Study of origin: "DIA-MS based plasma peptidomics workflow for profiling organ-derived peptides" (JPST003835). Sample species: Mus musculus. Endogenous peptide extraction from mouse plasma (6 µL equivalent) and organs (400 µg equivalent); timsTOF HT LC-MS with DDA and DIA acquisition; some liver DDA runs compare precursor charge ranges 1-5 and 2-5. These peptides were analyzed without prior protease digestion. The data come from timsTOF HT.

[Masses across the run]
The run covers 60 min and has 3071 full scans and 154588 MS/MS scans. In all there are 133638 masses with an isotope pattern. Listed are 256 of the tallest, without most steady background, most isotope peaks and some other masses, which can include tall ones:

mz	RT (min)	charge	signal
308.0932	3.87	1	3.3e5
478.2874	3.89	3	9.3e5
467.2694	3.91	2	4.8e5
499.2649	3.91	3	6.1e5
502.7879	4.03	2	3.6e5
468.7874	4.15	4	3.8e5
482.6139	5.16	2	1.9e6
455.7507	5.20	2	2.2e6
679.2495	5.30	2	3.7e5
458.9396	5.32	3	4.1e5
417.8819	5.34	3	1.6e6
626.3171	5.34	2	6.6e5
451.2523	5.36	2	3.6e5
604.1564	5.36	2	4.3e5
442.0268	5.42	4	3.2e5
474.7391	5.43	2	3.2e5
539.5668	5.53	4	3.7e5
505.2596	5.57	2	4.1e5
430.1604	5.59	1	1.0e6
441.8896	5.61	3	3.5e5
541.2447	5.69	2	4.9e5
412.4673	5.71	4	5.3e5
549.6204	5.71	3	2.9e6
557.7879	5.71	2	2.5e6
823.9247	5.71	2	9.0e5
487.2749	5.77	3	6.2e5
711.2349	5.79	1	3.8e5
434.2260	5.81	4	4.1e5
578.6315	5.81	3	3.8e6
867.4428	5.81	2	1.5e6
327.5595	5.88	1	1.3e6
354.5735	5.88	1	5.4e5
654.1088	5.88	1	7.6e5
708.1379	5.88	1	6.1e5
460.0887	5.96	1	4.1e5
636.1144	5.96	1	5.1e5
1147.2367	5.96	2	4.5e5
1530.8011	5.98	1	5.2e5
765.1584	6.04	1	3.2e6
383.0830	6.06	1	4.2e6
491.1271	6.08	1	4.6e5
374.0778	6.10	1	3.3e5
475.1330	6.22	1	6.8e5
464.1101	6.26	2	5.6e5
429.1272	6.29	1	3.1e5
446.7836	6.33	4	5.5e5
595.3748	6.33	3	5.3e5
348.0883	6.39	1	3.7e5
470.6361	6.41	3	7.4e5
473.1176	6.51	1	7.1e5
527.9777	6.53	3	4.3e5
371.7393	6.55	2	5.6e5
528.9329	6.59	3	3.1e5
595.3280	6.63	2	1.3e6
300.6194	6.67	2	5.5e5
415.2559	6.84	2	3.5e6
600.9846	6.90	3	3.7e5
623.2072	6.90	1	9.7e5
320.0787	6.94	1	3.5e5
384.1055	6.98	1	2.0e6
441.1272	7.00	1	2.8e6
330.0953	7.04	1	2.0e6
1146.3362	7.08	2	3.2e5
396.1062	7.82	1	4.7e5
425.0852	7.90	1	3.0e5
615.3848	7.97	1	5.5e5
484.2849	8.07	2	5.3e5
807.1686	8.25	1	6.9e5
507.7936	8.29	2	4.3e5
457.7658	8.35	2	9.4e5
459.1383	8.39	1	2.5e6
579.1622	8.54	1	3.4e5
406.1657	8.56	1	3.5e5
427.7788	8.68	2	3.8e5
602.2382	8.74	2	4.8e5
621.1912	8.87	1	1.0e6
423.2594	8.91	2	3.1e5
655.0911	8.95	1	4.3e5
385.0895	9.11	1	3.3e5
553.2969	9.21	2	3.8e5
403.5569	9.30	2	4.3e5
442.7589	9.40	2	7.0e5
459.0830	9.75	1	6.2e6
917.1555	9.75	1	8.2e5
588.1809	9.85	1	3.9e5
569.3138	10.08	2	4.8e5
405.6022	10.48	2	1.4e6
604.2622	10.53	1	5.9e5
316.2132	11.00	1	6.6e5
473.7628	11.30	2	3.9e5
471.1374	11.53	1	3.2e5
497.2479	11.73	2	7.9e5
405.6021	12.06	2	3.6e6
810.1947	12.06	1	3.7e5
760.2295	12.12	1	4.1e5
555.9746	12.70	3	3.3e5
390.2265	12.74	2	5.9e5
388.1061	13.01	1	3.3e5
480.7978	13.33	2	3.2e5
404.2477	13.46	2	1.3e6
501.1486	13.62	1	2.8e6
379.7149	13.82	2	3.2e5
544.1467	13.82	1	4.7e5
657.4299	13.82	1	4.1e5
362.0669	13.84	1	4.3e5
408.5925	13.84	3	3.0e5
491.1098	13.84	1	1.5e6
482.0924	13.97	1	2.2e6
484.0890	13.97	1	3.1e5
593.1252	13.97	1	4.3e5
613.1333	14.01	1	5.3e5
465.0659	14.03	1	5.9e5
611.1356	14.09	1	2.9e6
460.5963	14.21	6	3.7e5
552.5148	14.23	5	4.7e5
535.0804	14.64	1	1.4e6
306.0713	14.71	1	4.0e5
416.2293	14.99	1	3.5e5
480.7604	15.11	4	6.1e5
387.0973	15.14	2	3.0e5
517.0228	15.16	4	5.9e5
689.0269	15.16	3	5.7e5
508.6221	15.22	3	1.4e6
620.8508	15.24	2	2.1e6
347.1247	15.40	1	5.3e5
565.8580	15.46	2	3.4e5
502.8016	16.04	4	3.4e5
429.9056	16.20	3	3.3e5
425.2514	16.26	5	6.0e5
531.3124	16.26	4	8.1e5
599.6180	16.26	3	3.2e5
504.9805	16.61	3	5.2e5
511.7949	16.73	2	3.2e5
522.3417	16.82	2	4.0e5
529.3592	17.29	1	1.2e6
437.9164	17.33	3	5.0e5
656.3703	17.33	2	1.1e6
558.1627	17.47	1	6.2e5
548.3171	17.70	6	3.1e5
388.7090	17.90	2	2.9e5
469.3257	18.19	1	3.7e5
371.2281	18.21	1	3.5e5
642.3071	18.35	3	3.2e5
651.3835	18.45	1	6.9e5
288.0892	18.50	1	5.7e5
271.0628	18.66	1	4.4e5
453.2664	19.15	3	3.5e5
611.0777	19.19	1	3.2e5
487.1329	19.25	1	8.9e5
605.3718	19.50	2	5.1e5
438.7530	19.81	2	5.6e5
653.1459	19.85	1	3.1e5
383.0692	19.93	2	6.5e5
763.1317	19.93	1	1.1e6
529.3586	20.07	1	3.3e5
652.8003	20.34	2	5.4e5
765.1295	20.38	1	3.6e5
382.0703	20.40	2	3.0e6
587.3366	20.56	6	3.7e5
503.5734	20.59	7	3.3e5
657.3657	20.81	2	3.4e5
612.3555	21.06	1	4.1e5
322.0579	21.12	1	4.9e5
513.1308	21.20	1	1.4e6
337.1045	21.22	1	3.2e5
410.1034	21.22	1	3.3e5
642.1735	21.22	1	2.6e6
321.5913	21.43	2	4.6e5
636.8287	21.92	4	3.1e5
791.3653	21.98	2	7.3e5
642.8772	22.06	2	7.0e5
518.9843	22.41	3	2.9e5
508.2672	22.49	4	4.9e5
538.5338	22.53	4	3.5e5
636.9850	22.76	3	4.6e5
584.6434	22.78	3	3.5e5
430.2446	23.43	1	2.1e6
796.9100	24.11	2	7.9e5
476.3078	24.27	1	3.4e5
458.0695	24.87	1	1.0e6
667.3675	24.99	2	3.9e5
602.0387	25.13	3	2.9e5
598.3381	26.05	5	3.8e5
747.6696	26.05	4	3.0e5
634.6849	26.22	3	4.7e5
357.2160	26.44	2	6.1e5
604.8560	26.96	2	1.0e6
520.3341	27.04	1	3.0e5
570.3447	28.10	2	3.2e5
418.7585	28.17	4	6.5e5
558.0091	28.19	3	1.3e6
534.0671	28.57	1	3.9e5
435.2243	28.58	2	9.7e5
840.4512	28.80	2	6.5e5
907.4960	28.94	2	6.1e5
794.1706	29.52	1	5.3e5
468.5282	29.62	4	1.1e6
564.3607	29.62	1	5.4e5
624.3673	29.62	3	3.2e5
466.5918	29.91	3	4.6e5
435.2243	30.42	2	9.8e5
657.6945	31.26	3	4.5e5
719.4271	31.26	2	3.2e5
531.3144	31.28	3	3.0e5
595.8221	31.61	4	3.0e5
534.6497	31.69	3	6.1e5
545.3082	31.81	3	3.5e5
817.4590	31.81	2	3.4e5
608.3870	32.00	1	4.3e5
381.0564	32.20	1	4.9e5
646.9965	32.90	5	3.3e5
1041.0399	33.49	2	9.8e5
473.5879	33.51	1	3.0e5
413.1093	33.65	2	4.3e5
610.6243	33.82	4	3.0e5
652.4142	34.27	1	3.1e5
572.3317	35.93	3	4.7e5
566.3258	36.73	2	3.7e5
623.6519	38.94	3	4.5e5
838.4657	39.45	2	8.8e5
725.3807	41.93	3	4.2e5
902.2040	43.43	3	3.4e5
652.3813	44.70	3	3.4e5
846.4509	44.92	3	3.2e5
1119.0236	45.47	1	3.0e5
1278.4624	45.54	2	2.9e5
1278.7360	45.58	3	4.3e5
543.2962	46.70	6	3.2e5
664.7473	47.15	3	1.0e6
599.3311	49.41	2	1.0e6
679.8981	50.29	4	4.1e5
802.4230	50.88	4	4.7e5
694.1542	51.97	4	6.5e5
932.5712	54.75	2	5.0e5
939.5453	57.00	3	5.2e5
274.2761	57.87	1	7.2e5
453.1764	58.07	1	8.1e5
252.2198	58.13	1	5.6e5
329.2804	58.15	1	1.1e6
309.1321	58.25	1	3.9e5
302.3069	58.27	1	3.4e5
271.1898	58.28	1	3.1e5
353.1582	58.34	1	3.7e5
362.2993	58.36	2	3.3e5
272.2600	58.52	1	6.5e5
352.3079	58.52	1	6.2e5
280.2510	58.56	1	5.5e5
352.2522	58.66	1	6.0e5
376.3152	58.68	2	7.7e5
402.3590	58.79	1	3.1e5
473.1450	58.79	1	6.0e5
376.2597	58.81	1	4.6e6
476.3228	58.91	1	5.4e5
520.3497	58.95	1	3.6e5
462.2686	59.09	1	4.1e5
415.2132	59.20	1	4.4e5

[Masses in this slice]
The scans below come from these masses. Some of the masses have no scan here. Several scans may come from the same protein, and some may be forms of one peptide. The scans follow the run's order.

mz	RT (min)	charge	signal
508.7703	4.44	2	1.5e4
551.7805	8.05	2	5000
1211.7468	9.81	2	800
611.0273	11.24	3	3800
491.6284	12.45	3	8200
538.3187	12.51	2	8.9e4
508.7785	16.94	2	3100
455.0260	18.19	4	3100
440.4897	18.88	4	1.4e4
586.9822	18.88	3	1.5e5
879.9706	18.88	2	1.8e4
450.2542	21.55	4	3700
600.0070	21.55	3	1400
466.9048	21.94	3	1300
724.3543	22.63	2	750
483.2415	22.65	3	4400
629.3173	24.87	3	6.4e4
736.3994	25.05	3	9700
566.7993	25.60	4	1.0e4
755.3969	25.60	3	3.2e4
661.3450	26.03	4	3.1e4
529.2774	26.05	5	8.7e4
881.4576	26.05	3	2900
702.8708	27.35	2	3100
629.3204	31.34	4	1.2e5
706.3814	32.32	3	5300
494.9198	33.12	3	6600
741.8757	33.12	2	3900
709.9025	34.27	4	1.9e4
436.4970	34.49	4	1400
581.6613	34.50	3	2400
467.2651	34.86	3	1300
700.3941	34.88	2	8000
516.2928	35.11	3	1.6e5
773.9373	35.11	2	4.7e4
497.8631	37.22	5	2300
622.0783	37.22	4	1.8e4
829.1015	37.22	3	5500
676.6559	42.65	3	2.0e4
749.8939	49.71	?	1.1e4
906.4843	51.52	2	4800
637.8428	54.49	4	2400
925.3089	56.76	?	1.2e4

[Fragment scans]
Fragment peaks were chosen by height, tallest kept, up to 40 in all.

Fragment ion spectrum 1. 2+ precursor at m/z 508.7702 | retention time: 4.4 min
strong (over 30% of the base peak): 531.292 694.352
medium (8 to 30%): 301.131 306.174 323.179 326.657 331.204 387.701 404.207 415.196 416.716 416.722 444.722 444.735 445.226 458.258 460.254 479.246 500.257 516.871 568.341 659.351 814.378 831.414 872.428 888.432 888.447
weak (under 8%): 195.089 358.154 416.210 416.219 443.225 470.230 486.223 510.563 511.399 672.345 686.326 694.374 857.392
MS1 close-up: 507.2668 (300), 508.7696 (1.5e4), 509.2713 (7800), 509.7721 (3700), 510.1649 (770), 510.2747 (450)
Match: KGHYAERVG
Match confidence: near certain, 99%
Competing matches: none
Fragment ions: int(GH) at 195.089 | int(HY) at 301.131 | b3 at 323.179 | y3 at 331.204 | int(GHY) at 358.154 | y7^2 at 416.210 | y4-NH3 at 443.225 | y8^2 at 444.722 | y4 at 460.254 | parent-NH3^2 at 500.257 | y5 at 531.292 | b6 at 686.326 | y6 at 694.352 | y7-NH3 at 814.378 | y7 at 831.414 | y8 at 888.432

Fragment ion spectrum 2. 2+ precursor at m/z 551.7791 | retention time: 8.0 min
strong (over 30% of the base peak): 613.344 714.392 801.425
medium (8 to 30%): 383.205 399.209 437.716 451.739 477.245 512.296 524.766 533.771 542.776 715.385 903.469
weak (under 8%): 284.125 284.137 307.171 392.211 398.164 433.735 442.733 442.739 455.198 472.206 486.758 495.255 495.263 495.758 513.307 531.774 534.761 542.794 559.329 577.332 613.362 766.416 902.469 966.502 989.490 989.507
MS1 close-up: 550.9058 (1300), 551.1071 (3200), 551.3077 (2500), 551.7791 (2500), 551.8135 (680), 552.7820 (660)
Match: no peptide assigned

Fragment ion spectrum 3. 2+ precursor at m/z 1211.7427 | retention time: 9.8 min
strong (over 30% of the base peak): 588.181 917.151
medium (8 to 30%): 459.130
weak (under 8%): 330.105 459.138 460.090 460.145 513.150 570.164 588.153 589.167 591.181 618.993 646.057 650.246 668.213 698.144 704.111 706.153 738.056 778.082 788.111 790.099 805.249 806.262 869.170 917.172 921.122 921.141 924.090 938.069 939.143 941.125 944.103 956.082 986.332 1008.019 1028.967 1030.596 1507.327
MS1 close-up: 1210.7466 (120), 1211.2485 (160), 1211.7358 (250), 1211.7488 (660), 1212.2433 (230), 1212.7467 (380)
Match: none found

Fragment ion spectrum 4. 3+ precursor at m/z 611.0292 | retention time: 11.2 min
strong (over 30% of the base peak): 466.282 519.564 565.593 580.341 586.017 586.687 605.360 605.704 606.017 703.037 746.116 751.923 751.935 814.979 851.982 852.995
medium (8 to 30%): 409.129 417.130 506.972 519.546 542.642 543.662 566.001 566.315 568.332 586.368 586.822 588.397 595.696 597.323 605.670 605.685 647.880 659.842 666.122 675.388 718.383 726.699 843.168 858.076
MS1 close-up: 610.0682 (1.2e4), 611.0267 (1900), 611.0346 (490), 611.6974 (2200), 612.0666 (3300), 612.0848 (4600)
Match: KSLHMYLEKLKQKKG
Match confidence: very likely, 85%
Competing matches: none
Fragment ions: b4 at 466.282 | b5 at 597.323 | parent-NH3^3 at 605.360 | y12^2 at 751.935 | y14^2 at 851.982

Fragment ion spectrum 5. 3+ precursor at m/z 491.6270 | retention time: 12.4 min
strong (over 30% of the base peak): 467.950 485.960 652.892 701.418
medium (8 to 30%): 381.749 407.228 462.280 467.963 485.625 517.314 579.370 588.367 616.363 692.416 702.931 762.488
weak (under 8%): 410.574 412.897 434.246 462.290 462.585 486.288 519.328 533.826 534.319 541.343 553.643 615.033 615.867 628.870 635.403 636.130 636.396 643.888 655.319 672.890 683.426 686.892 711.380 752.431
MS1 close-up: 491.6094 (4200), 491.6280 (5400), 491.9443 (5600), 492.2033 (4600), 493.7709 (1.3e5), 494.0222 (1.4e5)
Match: APEKWVKVKYPK
Match confidence: very likely, 90%
Competing matches: none
Fragment ions: y6^2 at 381.749 | y3 at 407.228 | y11^3 at 467.950 | parent-H2O^3 at 485.625 | y4-H2O at 517.314 | int(KVKY) at 519.328 | b9^2 at 533.826 | y9^2 at 588.367 | y10-H2O^2 at 643.888 | y10^2 at 652.892 | y11-H2O^2 at 692.416 | y11^2 at 701.418 | b6 at 711.380 | y6 at 762.488

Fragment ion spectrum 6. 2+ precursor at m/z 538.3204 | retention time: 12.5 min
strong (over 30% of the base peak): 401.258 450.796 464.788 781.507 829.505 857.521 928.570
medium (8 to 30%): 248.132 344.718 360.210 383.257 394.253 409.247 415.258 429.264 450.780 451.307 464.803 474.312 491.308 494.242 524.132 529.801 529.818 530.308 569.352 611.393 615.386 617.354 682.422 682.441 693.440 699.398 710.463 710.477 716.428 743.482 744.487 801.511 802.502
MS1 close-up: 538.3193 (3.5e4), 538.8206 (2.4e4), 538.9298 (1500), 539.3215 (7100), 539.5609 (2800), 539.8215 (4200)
Match: FANKRVLVE
Match confidence: near certain, 99%
Competing matches: none
Fragment ions: y3 at 360.210 | b7^2 at 415.258 | y7^2 at 429.264 | b8^2 at 464.788 | parent-NH3^2 at 529.801 | y5 at 615.386 | b5 at 617.354 | b6-NH3 at 699.398 | b6 at 716.428 | y6 at 743.482 | a7 at 801.511 | b7 at 829.505 | y7 at 857.521 | b8 at 928.570

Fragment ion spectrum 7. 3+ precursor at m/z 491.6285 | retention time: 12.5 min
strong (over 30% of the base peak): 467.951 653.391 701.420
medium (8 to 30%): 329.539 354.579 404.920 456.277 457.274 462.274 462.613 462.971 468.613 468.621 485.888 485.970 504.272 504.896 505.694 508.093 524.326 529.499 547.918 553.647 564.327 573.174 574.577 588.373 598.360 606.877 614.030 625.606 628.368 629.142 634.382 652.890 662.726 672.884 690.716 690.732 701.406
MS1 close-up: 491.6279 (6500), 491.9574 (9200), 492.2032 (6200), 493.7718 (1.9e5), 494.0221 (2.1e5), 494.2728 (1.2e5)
The same precursor as scan 5 and at about the same time. The peaks in common include that scan's y9^2, y10^2, y11^2 and y11^3.
Match: APEKWVKVKYPK
Match confidence: very likely, 90%
Competing matches: none
Fragment ions: y11^3 at 467.951 | y8^2 at 524.326 | y9^2 at 588.373 | y10^2 at 652.890 | y10^2+i at 653.391 | y11^2 at 701.420

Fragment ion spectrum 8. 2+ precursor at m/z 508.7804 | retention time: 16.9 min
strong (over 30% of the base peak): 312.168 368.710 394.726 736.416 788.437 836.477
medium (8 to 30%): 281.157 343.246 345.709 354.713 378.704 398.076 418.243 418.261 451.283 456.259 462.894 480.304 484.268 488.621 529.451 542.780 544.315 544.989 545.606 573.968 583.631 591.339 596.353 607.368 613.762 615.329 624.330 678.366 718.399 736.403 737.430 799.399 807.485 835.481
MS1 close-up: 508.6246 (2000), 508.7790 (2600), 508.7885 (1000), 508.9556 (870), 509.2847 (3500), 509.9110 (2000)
Match: DIHRTLVY
Match confidence: very likely, 90%
Competing matches: none
Fragment ions: b5^2 at 312.168 | b6^2 at 368.710 | y6^2 at 394.726 | b7^2 at 418.243 | b6-H2O at 718.399 | b6 at 736.416 | y6 at 788.437 | a7 at 807.485 | b7 at 835.481

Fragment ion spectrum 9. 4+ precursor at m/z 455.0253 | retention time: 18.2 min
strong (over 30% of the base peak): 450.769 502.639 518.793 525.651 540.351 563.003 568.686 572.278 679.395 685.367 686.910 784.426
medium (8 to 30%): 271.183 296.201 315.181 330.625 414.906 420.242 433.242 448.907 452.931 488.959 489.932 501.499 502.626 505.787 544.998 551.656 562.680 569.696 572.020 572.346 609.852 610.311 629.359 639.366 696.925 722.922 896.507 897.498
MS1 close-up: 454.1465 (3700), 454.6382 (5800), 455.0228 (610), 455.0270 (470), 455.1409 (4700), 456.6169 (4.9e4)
Match: NKAILHLGKDRDVPKL
Match confidence: toss-up, 60%
Competing matches: none
Fragment ions: parent-NH3^4 at 450.769 | y9-NH3^2 at 505.787 | y14^3 at 525.651 | b5 at 540.351 | y11^2 at 639.366 | y12-H2O^2 at 686.910

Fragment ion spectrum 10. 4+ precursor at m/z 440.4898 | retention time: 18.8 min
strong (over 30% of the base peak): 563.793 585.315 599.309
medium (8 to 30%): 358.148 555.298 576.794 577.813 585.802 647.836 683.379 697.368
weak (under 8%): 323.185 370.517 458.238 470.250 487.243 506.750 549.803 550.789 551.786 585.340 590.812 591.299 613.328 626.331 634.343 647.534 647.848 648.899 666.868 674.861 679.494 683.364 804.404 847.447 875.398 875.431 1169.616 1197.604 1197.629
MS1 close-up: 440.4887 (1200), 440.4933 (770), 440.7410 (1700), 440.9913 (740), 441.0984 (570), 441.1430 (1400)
Match: KGHYAERVGAGAPVYLA
Match confidence: very likely, 90%
Competing matches: none
Fragment ions: b3 at 323.185 | int(GHY) at 358.148 | b11^2 at 563.793 | b12^2 at 599.309 | b13^2 at 647.836 | b14^2 at 697.368 | a12 at 1169.616 | b12 at 1197.604

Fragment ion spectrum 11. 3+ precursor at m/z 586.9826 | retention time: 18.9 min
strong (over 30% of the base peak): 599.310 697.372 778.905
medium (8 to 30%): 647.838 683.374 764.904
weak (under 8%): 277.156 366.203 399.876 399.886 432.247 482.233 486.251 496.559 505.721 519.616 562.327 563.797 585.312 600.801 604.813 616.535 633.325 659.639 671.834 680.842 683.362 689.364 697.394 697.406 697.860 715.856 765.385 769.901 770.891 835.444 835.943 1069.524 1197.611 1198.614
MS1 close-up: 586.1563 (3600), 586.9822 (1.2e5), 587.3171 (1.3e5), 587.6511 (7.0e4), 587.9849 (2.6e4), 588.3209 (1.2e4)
The same neutral mass as scan 10, at another charge and at about the same time. The peaks in common include scan 10's b11^2, b12, b12^2, b13^2 and b14^2.
Match: KGHYAERVGAGAPVYLA
Match confidence: very likely, 90%
Competing matches: none
Fragment ions: int(YL) at 277.156 | y3 at 366.203 | b4 at 486.251 | y5 at 562.327 | b11^2 at 563.797 | b12^2 at 599.310 | b13^2 at 647.838 | b14^2 at 697.372 | b15-H2O^2 at 769.901 | b15^2 at 778.905 | b16^2 at 835.444 | b12 at 1197.611 | b12+i at 1198.614

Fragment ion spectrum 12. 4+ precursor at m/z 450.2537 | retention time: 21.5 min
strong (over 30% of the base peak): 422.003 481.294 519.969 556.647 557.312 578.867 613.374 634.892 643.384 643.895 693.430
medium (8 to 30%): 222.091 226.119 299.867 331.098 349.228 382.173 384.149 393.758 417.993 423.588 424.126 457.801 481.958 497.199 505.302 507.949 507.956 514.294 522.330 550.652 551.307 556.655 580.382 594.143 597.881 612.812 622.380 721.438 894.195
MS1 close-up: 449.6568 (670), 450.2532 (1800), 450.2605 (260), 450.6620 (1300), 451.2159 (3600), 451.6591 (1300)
Match: (ac)-AQDGVELEKSVRRLR
Match confidence: very likely, 90%
Competing matches: none
Fragment ions: y6^2 at 393.758 | y7^2 at 457.801 | y12^3 at 481.294 | y8^2 at 522.330 | y9^2 at 578.867 | y10^2 at 643.384 | y12^2 at 721.438

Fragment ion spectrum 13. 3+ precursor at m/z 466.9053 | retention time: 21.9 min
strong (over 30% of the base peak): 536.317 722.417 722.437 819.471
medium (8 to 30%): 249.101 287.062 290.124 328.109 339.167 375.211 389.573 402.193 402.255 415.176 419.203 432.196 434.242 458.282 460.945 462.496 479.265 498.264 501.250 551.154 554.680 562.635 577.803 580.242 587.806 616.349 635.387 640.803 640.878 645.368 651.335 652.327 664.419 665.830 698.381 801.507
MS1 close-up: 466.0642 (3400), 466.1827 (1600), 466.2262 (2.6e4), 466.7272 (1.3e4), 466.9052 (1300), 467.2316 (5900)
Match: PESEHPSVTLFR
Match confidence: very likely, 90%
Competing matches: none
Fragment ions: b8^2 at 432.196 | y4 at 536.317 | y10-H2O^2 at 577.803 | b5 at 580.242 | y5 at 635.387 | y11^2 at 651.335 | y6 at 722.417 | y7 at 819.471

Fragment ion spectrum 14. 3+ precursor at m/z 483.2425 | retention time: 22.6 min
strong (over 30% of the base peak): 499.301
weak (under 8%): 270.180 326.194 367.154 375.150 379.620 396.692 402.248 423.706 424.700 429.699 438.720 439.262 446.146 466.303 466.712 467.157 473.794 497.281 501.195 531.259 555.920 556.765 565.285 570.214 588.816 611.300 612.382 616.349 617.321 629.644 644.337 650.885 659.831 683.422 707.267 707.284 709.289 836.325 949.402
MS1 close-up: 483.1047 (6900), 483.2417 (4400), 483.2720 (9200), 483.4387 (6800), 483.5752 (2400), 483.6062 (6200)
Match: SCMKEADALKHKS
Match confidence: very likely, 90%
Competing matches: none
Fragment ions: y4 at 499.301 | y5 at 612.382 | y6 at 683.422 | b8 at 836.325 | b9 at 949.402

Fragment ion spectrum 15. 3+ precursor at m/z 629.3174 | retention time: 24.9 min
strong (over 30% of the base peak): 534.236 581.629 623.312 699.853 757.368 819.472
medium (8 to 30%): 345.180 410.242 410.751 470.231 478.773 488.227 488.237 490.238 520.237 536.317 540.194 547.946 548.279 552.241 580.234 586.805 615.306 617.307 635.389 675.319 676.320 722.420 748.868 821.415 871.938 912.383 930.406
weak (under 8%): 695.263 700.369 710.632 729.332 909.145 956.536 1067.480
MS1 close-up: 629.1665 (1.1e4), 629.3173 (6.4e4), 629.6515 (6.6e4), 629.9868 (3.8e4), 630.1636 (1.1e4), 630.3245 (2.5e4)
Against scan 13, the neutral mass is about 487.24 Da heavier. Recurring here: that scan's y4, y5, y6 and y7.
Match: (ac)-TTKDPESEHPSVTLFR
Match confidence: near certain, 99%
Competing matches: none
Fragment ions: int(TKD) at 345.180 | y7^2 at 410.242 | b4-H2O at 470.231 | y8^2 at 478.773 | b4 at 488.237 | b9^2 at 534.236 | y4 at 536.317 | y14^3 at 547.946 | y14^3+i at 548.279 | int(PESEH) at 580.234 | y15^3 at 581.629 | y10^2 at 586.805 | parent-H2O^3 at 623.312 | y5 at 635.389 | y12^2 at 699.853 | y6 at 722.420 | y13^2 at 757.368 | y7 at 819.472 | y14^2 at 821.415 | y15^2 at 871.938 | b8-H2O at 912.383 | b8 at 930.406 | y8 at 956.536

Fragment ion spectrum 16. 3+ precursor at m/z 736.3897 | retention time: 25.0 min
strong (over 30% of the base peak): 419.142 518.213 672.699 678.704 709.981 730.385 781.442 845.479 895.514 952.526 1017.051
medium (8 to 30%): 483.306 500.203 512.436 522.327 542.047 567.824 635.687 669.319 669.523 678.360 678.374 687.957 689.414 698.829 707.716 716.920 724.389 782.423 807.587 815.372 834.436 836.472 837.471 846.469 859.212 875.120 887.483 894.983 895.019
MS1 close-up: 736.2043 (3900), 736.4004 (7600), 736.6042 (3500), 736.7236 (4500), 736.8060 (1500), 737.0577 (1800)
Match: SSEDVQEFLEIYRKHKAK
Match confidence: very likely, 90%
Competing matches: none
Fragment ions: b4 at 419.142 | y4 at 483.306 | b5-H2O at 500.203 | b5 at 518.213 | y8^2 at 522.327 | y11^2 at 716.920 | parent-H2O^3 at 730.385 | y12^2 at 781.442 | y13-H2O^2 at 836.472 | y13^2 at 845.479 | y14^2 at 895.019 | y14^2+i at 895.514 | y15^2 at 952.526 | y16^2 at 1017.051

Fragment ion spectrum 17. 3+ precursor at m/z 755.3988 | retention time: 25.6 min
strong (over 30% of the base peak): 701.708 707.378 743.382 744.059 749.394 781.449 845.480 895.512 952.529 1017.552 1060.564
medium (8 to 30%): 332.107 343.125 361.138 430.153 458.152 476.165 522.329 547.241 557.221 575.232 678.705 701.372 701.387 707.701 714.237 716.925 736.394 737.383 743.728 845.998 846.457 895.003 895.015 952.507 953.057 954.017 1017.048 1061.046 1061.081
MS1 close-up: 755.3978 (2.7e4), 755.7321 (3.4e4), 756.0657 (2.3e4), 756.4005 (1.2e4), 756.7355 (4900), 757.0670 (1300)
Relative to scan 16, this peptide measures about 57.03 Da heavier. Recurring here: scan 16's y8^2, y11^2, y12^2, y13^2, y14^2, y15^2 and y16^2. Moved by the same mass: scan 16's b4 to 476.165 (b5 here), b5 to 575.232 (b6 here).
Match: GSSEDVQEFLEIYRKHKAK
Match confidence: very likely, 90%
Competing matches: none
Fragment ions: b4-H2O at 343.125 | b4 at 361.138 | b5-H2O at 458.152 | b5 at 476.165 | y8^2 at 522.329 | a6 at 547.241 | b6-H2O at 557.221 | b6 at 575.232 | y17^3 at 707.378 | y11^2 at 716.925 | y18^3 at 736.394 | parent-H2O^3 at 749.394 | y12^2 at 781.449 | y13^2 at 845.480 | y14^2 at 895.015 | y14^2+i at 895.512 | y15^2 at 952.529 | y16^2 at 1017.048 | y16^2+i at 1017.552 | y17^2 at 1060.564

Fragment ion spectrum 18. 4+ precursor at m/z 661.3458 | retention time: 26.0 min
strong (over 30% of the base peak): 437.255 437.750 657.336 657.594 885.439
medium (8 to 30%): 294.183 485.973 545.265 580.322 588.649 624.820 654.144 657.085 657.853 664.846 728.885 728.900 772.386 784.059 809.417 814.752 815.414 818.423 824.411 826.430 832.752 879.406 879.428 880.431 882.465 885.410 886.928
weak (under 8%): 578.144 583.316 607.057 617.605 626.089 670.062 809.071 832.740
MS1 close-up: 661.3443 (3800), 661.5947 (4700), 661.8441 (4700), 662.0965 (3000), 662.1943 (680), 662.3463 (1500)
Match: SLYRTEELGHPRSQDYRLFFK
Match confidence: very likely, 90%
Competing matches: none
Fragment ions: y2 at 294.183 | y6^2 at 437.255 | int(YRLF) at 580.322 | y14^3 at 588.649 | parent-NH3^4 at 657.085 | parent-NH3^4+i at 657.336 | y11^2 at 728.885 | y19^3 at 814.752 | b20^3 at 832.752 | b7 at 879.428 | y14^2 at 882.465 | b15^2 at 885.439

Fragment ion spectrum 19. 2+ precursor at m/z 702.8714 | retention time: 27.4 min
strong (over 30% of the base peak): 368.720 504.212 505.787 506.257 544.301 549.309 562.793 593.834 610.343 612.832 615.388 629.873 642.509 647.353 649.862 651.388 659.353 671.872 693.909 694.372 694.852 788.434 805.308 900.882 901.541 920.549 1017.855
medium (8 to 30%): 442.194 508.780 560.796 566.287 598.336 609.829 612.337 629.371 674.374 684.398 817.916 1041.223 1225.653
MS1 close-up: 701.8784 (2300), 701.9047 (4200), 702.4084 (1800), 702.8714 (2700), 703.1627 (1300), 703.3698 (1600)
Relative to scan 8, this peptide measures about 388.18 Da heavier. Shared peaks include scan 8's y6. Shifted by that mass, divided by the ion's charge: scan 8's b5^2 to 506.257 (b9^2 here), b6^2 to 562.793 (b10^2 here), b7^2 to 612.337 (b11^2 here).
Match: SMVADIHRTLVY
Match confidence: near certain, 99%
Competing matches: none
Fragment ions: b5 at 504.212 | b9^2 at 506.257 | y8^2 at 508.780 | y9^2 at 544.301 | b10^2 at 562.793 | y10^2 at 593.834 | b11^2 at 612.337 | y5 at 651.388 | y11^2 at 659.353 | y6 at 788.434 | y7 at 901.541

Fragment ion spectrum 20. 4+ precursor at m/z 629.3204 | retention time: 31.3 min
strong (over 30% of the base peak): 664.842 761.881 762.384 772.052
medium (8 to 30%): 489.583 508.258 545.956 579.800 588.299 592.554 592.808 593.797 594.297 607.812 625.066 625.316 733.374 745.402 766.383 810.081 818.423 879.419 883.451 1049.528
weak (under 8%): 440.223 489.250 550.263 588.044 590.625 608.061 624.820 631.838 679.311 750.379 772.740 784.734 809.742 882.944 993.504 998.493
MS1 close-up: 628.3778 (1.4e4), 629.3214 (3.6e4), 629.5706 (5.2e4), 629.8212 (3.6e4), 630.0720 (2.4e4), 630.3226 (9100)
Against scan 18, this peptide measures about 128.10 Da lighter. Recurring here: that scan's b7. Moved by the same mass, divided by the ion's charge: scan 18's y11^2 to 664.842 (y10^2 here), y14^2 to 818.423 (y13^2 here), y14^3 to 545.956 (y13^3 here), y19^3 to 772.052 (y18^3 here).
Match: SLYRTEELGHPRSQDYRLFF
Match confidence: very likely, 90%
Competing matches: none
Fragment ions: y11^3 at 489.250 | y11^3+i at 489.583 | y12^3 at 508.258 | y13^3 at 545.956 | int(YRTE) at 550.263 | b15^3 at 590.625 | b10^2 at 593.797 | b10^2+i at 594.297 | parent-H2O^4 at 624.820 | parent-NH3^4 at 625.066 | parent-NH3^4+i at 625.316 | y10^2 at 664.842 | y11^2 at 733.374 | y5 at 745.402 | b6 at 750.379 | y12^2 at 761.881 | y12^2+i at 762.384 | y18^3 at 772.052 | y19^3 at 809.742 | y19^3+i at 810.081 | y13^2 at 818.423 | b7 at 879.419 | y14^2 at 882.944 | y14^2+i at 883.451 | b9 at 1049.528

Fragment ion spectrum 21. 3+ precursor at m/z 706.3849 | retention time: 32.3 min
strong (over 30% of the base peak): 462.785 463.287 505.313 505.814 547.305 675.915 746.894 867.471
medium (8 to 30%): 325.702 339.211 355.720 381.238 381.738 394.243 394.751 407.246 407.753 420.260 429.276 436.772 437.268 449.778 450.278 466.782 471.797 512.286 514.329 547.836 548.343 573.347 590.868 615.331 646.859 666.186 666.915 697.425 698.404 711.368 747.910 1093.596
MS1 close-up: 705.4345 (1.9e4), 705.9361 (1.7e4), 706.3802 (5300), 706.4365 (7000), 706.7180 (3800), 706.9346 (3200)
Match: AAIQQLAEAQPEATAKNLLH
Match confidence: very likely, 90%
Competing matches: none
Fragment ions: b5 at 512.286 | y10^2 at 547.305 | y12^2 at 646.859 | y13^2 at 711.368 | y14^2 at 746.894 | y16^2 at 867.471 | y10 at 1093.596

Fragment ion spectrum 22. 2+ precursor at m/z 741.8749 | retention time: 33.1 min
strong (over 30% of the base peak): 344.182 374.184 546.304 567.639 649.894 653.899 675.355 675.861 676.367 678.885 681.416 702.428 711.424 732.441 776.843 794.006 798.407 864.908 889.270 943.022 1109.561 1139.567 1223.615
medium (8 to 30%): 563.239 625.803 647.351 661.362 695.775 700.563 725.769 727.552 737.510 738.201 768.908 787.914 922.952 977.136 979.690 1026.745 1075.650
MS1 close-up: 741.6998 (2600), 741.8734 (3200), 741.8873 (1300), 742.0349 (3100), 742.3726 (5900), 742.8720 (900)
Match: MKNPFAHLAEPLD
Match confidence: very likely, 90%
Competing matches: none
Fragment ions: y3 at 344.182 | b3 at 374.184 | b12^2 at 675.355 | b12^2+i at 675.861 | b12^2+2i at 676.367 | y10 at 1109.561 | b10 at 1139.567 | y11 at 1223.615

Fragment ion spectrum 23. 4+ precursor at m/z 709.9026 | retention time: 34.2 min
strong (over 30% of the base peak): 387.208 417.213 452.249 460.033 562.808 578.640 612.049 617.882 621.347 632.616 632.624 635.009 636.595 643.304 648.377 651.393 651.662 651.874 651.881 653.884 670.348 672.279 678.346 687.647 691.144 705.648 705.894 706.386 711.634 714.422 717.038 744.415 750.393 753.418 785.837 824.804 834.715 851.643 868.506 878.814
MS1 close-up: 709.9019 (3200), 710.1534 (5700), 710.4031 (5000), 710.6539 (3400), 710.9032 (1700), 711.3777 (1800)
Match: SFISKDSIQKSLHMYLEKLKQKKG
Match confidence: toss-up, 60%
Competing matches: none
Fragment ions: b4-H2O at 417.213 | y10^2 at 617.882 | b6 at 678.346 | parent-NH3^4 at 705.648 | parent-NH3^4+i at 705.894 | b19^3 at 750.393

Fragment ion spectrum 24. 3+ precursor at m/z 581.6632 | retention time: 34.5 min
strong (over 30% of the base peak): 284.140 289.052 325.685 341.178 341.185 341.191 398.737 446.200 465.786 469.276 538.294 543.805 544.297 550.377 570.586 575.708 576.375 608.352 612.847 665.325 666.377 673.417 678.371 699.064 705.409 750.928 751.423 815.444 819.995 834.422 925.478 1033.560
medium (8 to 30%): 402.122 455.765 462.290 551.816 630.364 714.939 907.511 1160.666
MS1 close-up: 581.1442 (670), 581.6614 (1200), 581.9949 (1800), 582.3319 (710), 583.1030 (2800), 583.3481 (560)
Match: IEGLDIHFIHVKPPQ
Match confidence: near certain, 99%
Competing matches: none
Fragment ions: y3 at 341.185 | y4 at 469.276 | y9^2 at 551.816 | y10^2 at 608.352 | y6 at 705.409 | y13^2 at 750.928 | y13^2+i at 751.423 | y14^2 at 815.444 | b8 at 925.478

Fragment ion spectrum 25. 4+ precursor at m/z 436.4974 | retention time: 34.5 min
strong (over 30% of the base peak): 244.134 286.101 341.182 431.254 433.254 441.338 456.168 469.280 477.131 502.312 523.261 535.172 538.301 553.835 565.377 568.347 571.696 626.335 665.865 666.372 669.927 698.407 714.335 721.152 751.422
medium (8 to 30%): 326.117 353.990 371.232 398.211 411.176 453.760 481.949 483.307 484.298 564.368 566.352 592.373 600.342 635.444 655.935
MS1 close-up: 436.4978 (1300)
Match: IEGLDIHFIHVKPPQ
Match confidence: very likely, 90%
Competing matches: none
Fragment ions: y2 at 244.134 | y3 at 341.182 | y4 at 469.280 | y12^3 at 481.949 | y5 at 568.347 | y11^2 at 665.865 | y11^2+i at 666.372

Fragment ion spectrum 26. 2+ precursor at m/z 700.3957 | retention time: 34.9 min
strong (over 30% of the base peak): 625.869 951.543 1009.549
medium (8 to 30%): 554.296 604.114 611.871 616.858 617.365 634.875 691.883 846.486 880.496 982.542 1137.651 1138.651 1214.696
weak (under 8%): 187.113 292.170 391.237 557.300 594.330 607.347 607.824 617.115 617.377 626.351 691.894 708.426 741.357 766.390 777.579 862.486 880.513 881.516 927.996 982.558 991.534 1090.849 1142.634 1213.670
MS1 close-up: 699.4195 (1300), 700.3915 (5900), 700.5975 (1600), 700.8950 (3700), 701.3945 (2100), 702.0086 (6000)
Match: SVATARIFYKLM
Match confidence: near certain, 99%
Competing matches: none
Fragment ions: y3 at 391.237 | y4 at 554.296 | y10^2 at 607.347 | b11-H2O^2 at 616.858 | b11-NH3^2 at 617.365 | b11^2 at 625.869 | parent-NH3^2 at 691.883 | b8 at 846.486 | b9-H2O at 991.534 | b9 at 1009.549 | b10 at 1137.651 | y9 at 1142.634 | y10 at 1213.670

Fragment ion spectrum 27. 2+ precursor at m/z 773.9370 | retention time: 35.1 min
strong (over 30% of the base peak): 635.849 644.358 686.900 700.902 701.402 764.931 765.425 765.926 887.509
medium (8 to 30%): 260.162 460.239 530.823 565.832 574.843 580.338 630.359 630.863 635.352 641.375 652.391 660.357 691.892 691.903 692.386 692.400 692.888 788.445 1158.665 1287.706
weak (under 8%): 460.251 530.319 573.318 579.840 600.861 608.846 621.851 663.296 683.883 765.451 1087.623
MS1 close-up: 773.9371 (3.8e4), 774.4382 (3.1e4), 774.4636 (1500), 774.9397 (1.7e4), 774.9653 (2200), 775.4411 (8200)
Match: QDIRKFVSLAELQ
Match confidence: near certain, 99%
Competing matches: none
Fragment ions: y2 at 260.162 | y4 at 460.239 | y5 at 573.318 | b10^2 at 579.840 | b11-H2O^2 at 635.352 | b11-NH3^2 at 635.849 | b5 at 641.375 | b11^2 at 644.358 | y11^2 at 652.391 | y6 at 660.357 | b12-H2O^2 at 691.892 | b12-NH3^2 at 692.386 | b12^2 at 700.902 | y12-NH3^2 at 701.402 | parent-H2O^2 at 764.931 | parent-NH3^2 at 765.425 | parent-NH3^2+i at 765.926 | b6 at 788.445 | b7 at 887.509 | b9 at 1087.623 | b10 at 1158.665 | b11 at 1287.706

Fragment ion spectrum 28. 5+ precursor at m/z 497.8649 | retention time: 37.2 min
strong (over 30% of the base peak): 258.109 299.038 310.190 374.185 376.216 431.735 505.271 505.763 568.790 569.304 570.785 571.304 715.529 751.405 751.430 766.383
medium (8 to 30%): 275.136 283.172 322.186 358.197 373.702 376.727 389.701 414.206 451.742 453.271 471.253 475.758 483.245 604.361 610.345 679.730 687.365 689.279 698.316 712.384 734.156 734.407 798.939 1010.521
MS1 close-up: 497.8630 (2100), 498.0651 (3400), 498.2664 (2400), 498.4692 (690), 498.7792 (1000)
Match: MKNPFAHLAEPLDAAQPGKRFF
Match confidence: toss-up, 60%
Competing matches: none
Fragment ions: int(DAA) at 258.109 | int(AHL) at 322.186 | b3 at 374.185 | y6^2 at 376.216 | y7-NH3^2 at 431.735 | y8^2 at 475.758 | b9^2 at 505.763 | y10^2 at 568.790 | y6-NH3 at 734.407 | y6 at 751.430 | b9 at 1010.521

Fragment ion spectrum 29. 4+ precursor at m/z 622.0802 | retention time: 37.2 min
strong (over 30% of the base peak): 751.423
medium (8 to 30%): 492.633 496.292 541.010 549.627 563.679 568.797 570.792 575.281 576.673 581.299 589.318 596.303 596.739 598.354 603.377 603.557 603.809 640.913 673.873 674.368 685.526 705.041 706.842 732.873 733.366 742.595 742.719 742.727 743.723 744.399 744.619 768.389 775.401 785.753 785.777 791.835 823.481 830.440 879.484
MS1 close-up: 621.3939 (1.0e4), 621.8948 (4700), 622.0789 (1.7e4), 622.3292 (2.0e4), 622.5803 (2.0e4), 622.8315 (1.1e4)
Match: MKNPFAHLAEPLDAAQPGKRFF
Match confidence: very likely, 90%
Competing matches: none
Fragment ions: y10^2 at 568.797 | y21^4 at 589.318 | int(PLDAAQ) at 596.303 | y12^2 at 673.873 | b13^2 at 732.873 | y20^3 at 742.719 | y6 at 751.423 | b14^2 at 768.389 | y15^2 at 830.440 | y7 at 879.484

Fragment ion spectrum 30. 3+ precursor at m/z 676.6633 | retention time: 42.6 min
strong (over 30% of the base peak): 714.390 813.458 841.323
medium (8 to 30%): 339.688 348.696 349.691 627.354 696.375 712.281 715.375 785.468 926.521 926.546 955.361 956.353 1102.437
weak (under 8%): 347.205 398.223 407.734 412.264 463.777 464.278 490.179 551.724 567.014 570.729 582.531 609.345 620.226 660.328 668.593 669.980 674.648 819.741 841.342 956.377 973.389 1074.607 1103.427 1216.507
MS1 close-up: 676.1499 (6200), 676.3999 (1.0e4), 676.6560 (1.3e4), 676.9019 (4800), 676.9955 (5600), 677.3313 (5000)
Match: NLLSQTGVLFMASFGEGEE-(amid)
Match confidence: toss-up, 60%
Competing matches: none
Fragment ions: b7-H2O at 696.375 | b7 at 714.390 | b8 at 813.458 | b9 at 926.521 | y10 at 1102.437

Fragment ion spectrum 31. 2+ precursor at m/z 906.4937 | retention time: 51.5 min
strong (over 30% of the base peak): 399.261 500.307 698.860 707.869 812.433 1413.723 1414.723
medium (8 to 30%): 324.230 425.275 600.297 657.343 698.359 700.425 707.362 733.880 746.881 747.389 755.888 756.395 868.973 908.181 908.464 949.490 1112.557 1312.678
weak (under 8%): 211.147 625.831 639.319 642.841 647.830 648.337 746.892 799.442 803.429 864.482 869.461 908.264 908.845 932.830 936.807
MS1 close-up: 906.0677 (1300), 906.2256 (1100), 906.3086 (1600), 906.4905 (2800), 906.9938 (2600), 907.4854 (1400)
Match: MSFISRNIYSLTPLLG
Match confidence: near certain, 99%
Competing matches: none
Fragment ions: int(PLL) at 324.230 | y4 at 399.261 | int(LTPL) at 425.275 | y5 at 500.307 | b10^2 at 600.297 | b11-H2O^2 at 647.830 | b11-H2O^2+i at 648.337 | b12-H2O^2 at 698.359 | b12-H2O^2+i at 698.860 | y7 at 700.425 | b12^2 at 707.362 | b12^2+i at 707.869 | b13-H2O^2 at 746.881 | b13-H2O^2+i at 747.389 | b13^2 at 755.888 | b13^2+i at 756.395 | b14-H2O^2 at 803.429 | b14^2 at 812.433 | b15^2 at 868.973 | b8 at 949.490 | b9 at 1112.557 | b11 at 1312.678 | b12 at 1413.723 | b12+i at 1414.723

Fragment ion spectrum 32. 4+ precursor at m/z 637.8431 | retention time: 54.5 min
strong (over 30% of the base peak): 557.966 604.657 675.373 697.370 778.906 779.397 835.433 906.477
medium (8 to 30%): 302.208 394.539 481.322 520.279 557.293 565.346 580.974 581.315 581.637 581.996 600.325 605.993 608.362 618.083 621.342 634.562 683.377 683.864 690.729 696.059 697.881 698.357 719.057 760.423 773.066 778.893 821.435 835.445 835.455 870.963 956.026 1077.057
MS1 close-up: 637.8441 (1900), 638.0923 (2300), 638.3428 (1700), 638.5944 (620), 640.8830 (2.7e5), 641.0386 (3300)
Relative to scan 11, the neutral mass is about 789.42 Da heavier. Recurring here: scan 11's b14^2, b15^2 and b16^2.
Match: KGHYAERVGAGAPVYLAAVLEYLT
Match confidence: very likely, 90%
Competing matches: none
Fragment ions: b5 at 557.293 | b17^3 at 580.974 | b18^3 at 604.657 | b20^3 at 675.373 | b14^2 at 697.370 | b15^2 at 778.906 | b16^2 at 835.445 | b17^2 at 870.963 | b18^2 at 906.477 | b19^2 at 956.026

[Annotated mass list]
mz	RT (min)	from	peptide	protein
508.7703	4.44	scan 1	KGHYAERVG	H2ax
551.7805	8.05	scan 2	no label	-
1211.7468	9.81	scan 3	no label	-
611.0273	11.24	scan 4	KSLHMYLEKLKQKKG	Eci1
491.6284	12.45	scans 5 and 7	APEKWVKVKYPK	Ephx1
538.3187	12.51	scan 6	FANKRVLVE	Eci1
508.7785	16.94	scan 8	DIHRTLVY	Fbp1
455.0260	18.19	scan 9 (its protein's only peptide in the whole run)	NKAILHLGKDRDVPKL (uncertain)	Htatip2, if the peptide is right (rests on one peptide)
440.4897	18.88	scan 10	KGHYAERVGAGAPVYLA	H2ax
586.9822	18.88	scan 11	KGHYAERVGAGAPVYLA	H2ax
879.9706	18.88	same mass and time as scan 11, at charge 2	KGHYAERVGAGAPVYLA	H2ax
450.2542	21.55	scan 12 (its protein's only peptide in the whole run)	(ac)-AQDGVELEKSVRRLR	Shfl (rests on one peptide)
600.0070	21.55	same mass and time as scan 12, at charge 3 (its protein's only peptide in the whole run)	(ac)-AQDGVELEKSVRRLR	Shfl (rests on one peptide)
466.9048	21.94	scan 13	PESEHPSVTLFR	Acy1
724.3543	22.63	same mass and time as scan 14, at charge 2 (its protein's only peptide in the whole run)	SCMKEADALKHKS	Atg5 (rests on one peptide)
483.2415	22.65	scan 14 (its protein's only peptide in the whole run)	SCMKEADALKHKS	Atg5 (rests on one peptide)
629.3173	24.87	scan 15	(ac)-TTKDPESEHPSVTLFR	Acy1
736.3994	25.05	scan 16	SSEDVQEFLEIYRKHKAK	Fbp1
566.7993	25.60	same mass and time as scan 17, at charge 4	GSSEDVQEFLEIYRKHKAK	Fbp1
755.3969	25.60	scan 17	GSSEDVQEFLEIYRKHKAK	Fbp1
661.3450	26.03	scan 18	SLYRTEELGHPRSQDYRLFFK	Ppa2
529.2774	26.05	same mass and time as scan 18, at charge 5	SLYRTEELGHPRSQDYRLFFK	Ppa2
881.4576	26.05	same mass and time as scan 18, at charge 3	SLYRTEELGHPRSQDYRLFFK	Ppa2
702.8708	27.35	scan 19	SMVADIHRTLVY	Fbp1
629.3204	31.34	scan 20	SLYRTEELGHPRSQDYRLFF	Ppa2
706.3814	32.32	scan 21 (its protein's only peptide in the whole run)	AAIQQLAEAQPEATAKNLLH	Gcn1 (rests on one peptide)
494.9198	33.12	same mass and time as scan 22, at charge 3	MKNPFAHLAEPLD	Aco1
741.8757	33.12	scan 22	MKNPFAHLAEPLD	Aco1
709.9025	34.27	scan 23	SFISKDSIQKSLHMYLEKLKQKKG (uncertain)	Eci1, if the peptide is right
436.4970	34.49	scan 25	IEGLDIHFIHVKPPQ	Ephx1
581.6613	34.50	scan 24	IEGLDIHFIHVKPPQ	Ephx1
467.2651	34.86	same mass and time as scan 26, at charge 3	SVATARIFYKLM	Ephx1
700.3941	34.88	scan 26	SVATARIFYKLM	Ephx1
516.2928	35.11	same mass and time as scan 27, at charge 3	QDIRKFVSLAELQ	Ephx1
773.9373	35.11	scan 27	QDIRKFVSLAELQ	Ephx1
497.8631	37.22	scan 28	MKNPFAHLAEPLDAAQPGKRFF (uncertain)	Aco1, if the peptide is right
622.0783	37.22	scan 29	MKNPFAHLAEPLDAAQPGKRFF	Aco1
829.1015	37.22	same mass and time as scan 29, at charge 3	MKNPFAHLAEPLDAAQPGKRFF	Aco1
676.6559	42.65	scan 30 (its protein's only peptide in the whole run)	NLLSQTGVLFMASFGEGEE-(amid) (uncertain)	Herc1, if the peptide is right (rests on one peptide)
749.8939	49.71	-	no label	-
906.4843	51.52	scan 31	MSFISRNIYSLTPLLG	Ephx1
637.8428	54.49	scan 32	KGHYAERVGAGAPVYLAAVLEYLT	H2ax
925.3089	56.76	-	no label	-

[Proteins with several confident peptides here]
- Scans 1, 10, 11 and 32: 3 peptides of Histone H2AX (H2ax, P27661). These scans cover residues 37-60 of its 143 residues.
- Scans 4 and 6: 2 peptides of Enoyl-CoA delta isomerase 1, mitochondrial (Eci1, P42125). These scans cover residues 29-37 and 275-289 of its 289 residues. Scan 23 may belong here too.
- Scans 5, 7, 24, 25, 26, 27 and 31: 5 peptides of Epoxide hydrolase 1 (Ephx1, Q9D379). These scans cover residues 120-134, 201-212, 250-265, 408-419 and 443-455 of its 455 residues.
- Scans 8, 16, 17 and 19: 4 peptides of Fructose-1,6-bisphosphatase 1 (Fbp1, Q9QXD6). These scans cover residues 248-259 and 320-338 of its 338 residues.
- Scans 13 and 15: 2 peptides of Aminoacylase-1 (Acy1, Q99JW2). These scans cover residues 2-17 of its 408 residues.
- Scans 18 and 20: 2 peptides of Inorganic pyrophosphatase 2, mitochondrial (Ppa2, Q91VM9). These scans cover residues 28-48 of its 330 residues.
- Scans 22 and 29: 2 peptides of Cytoplasmic aconitate hydratase (Aco1, P28271). These scans cover residues 1-22 of its 889 residues. Scan 28 may belong here too.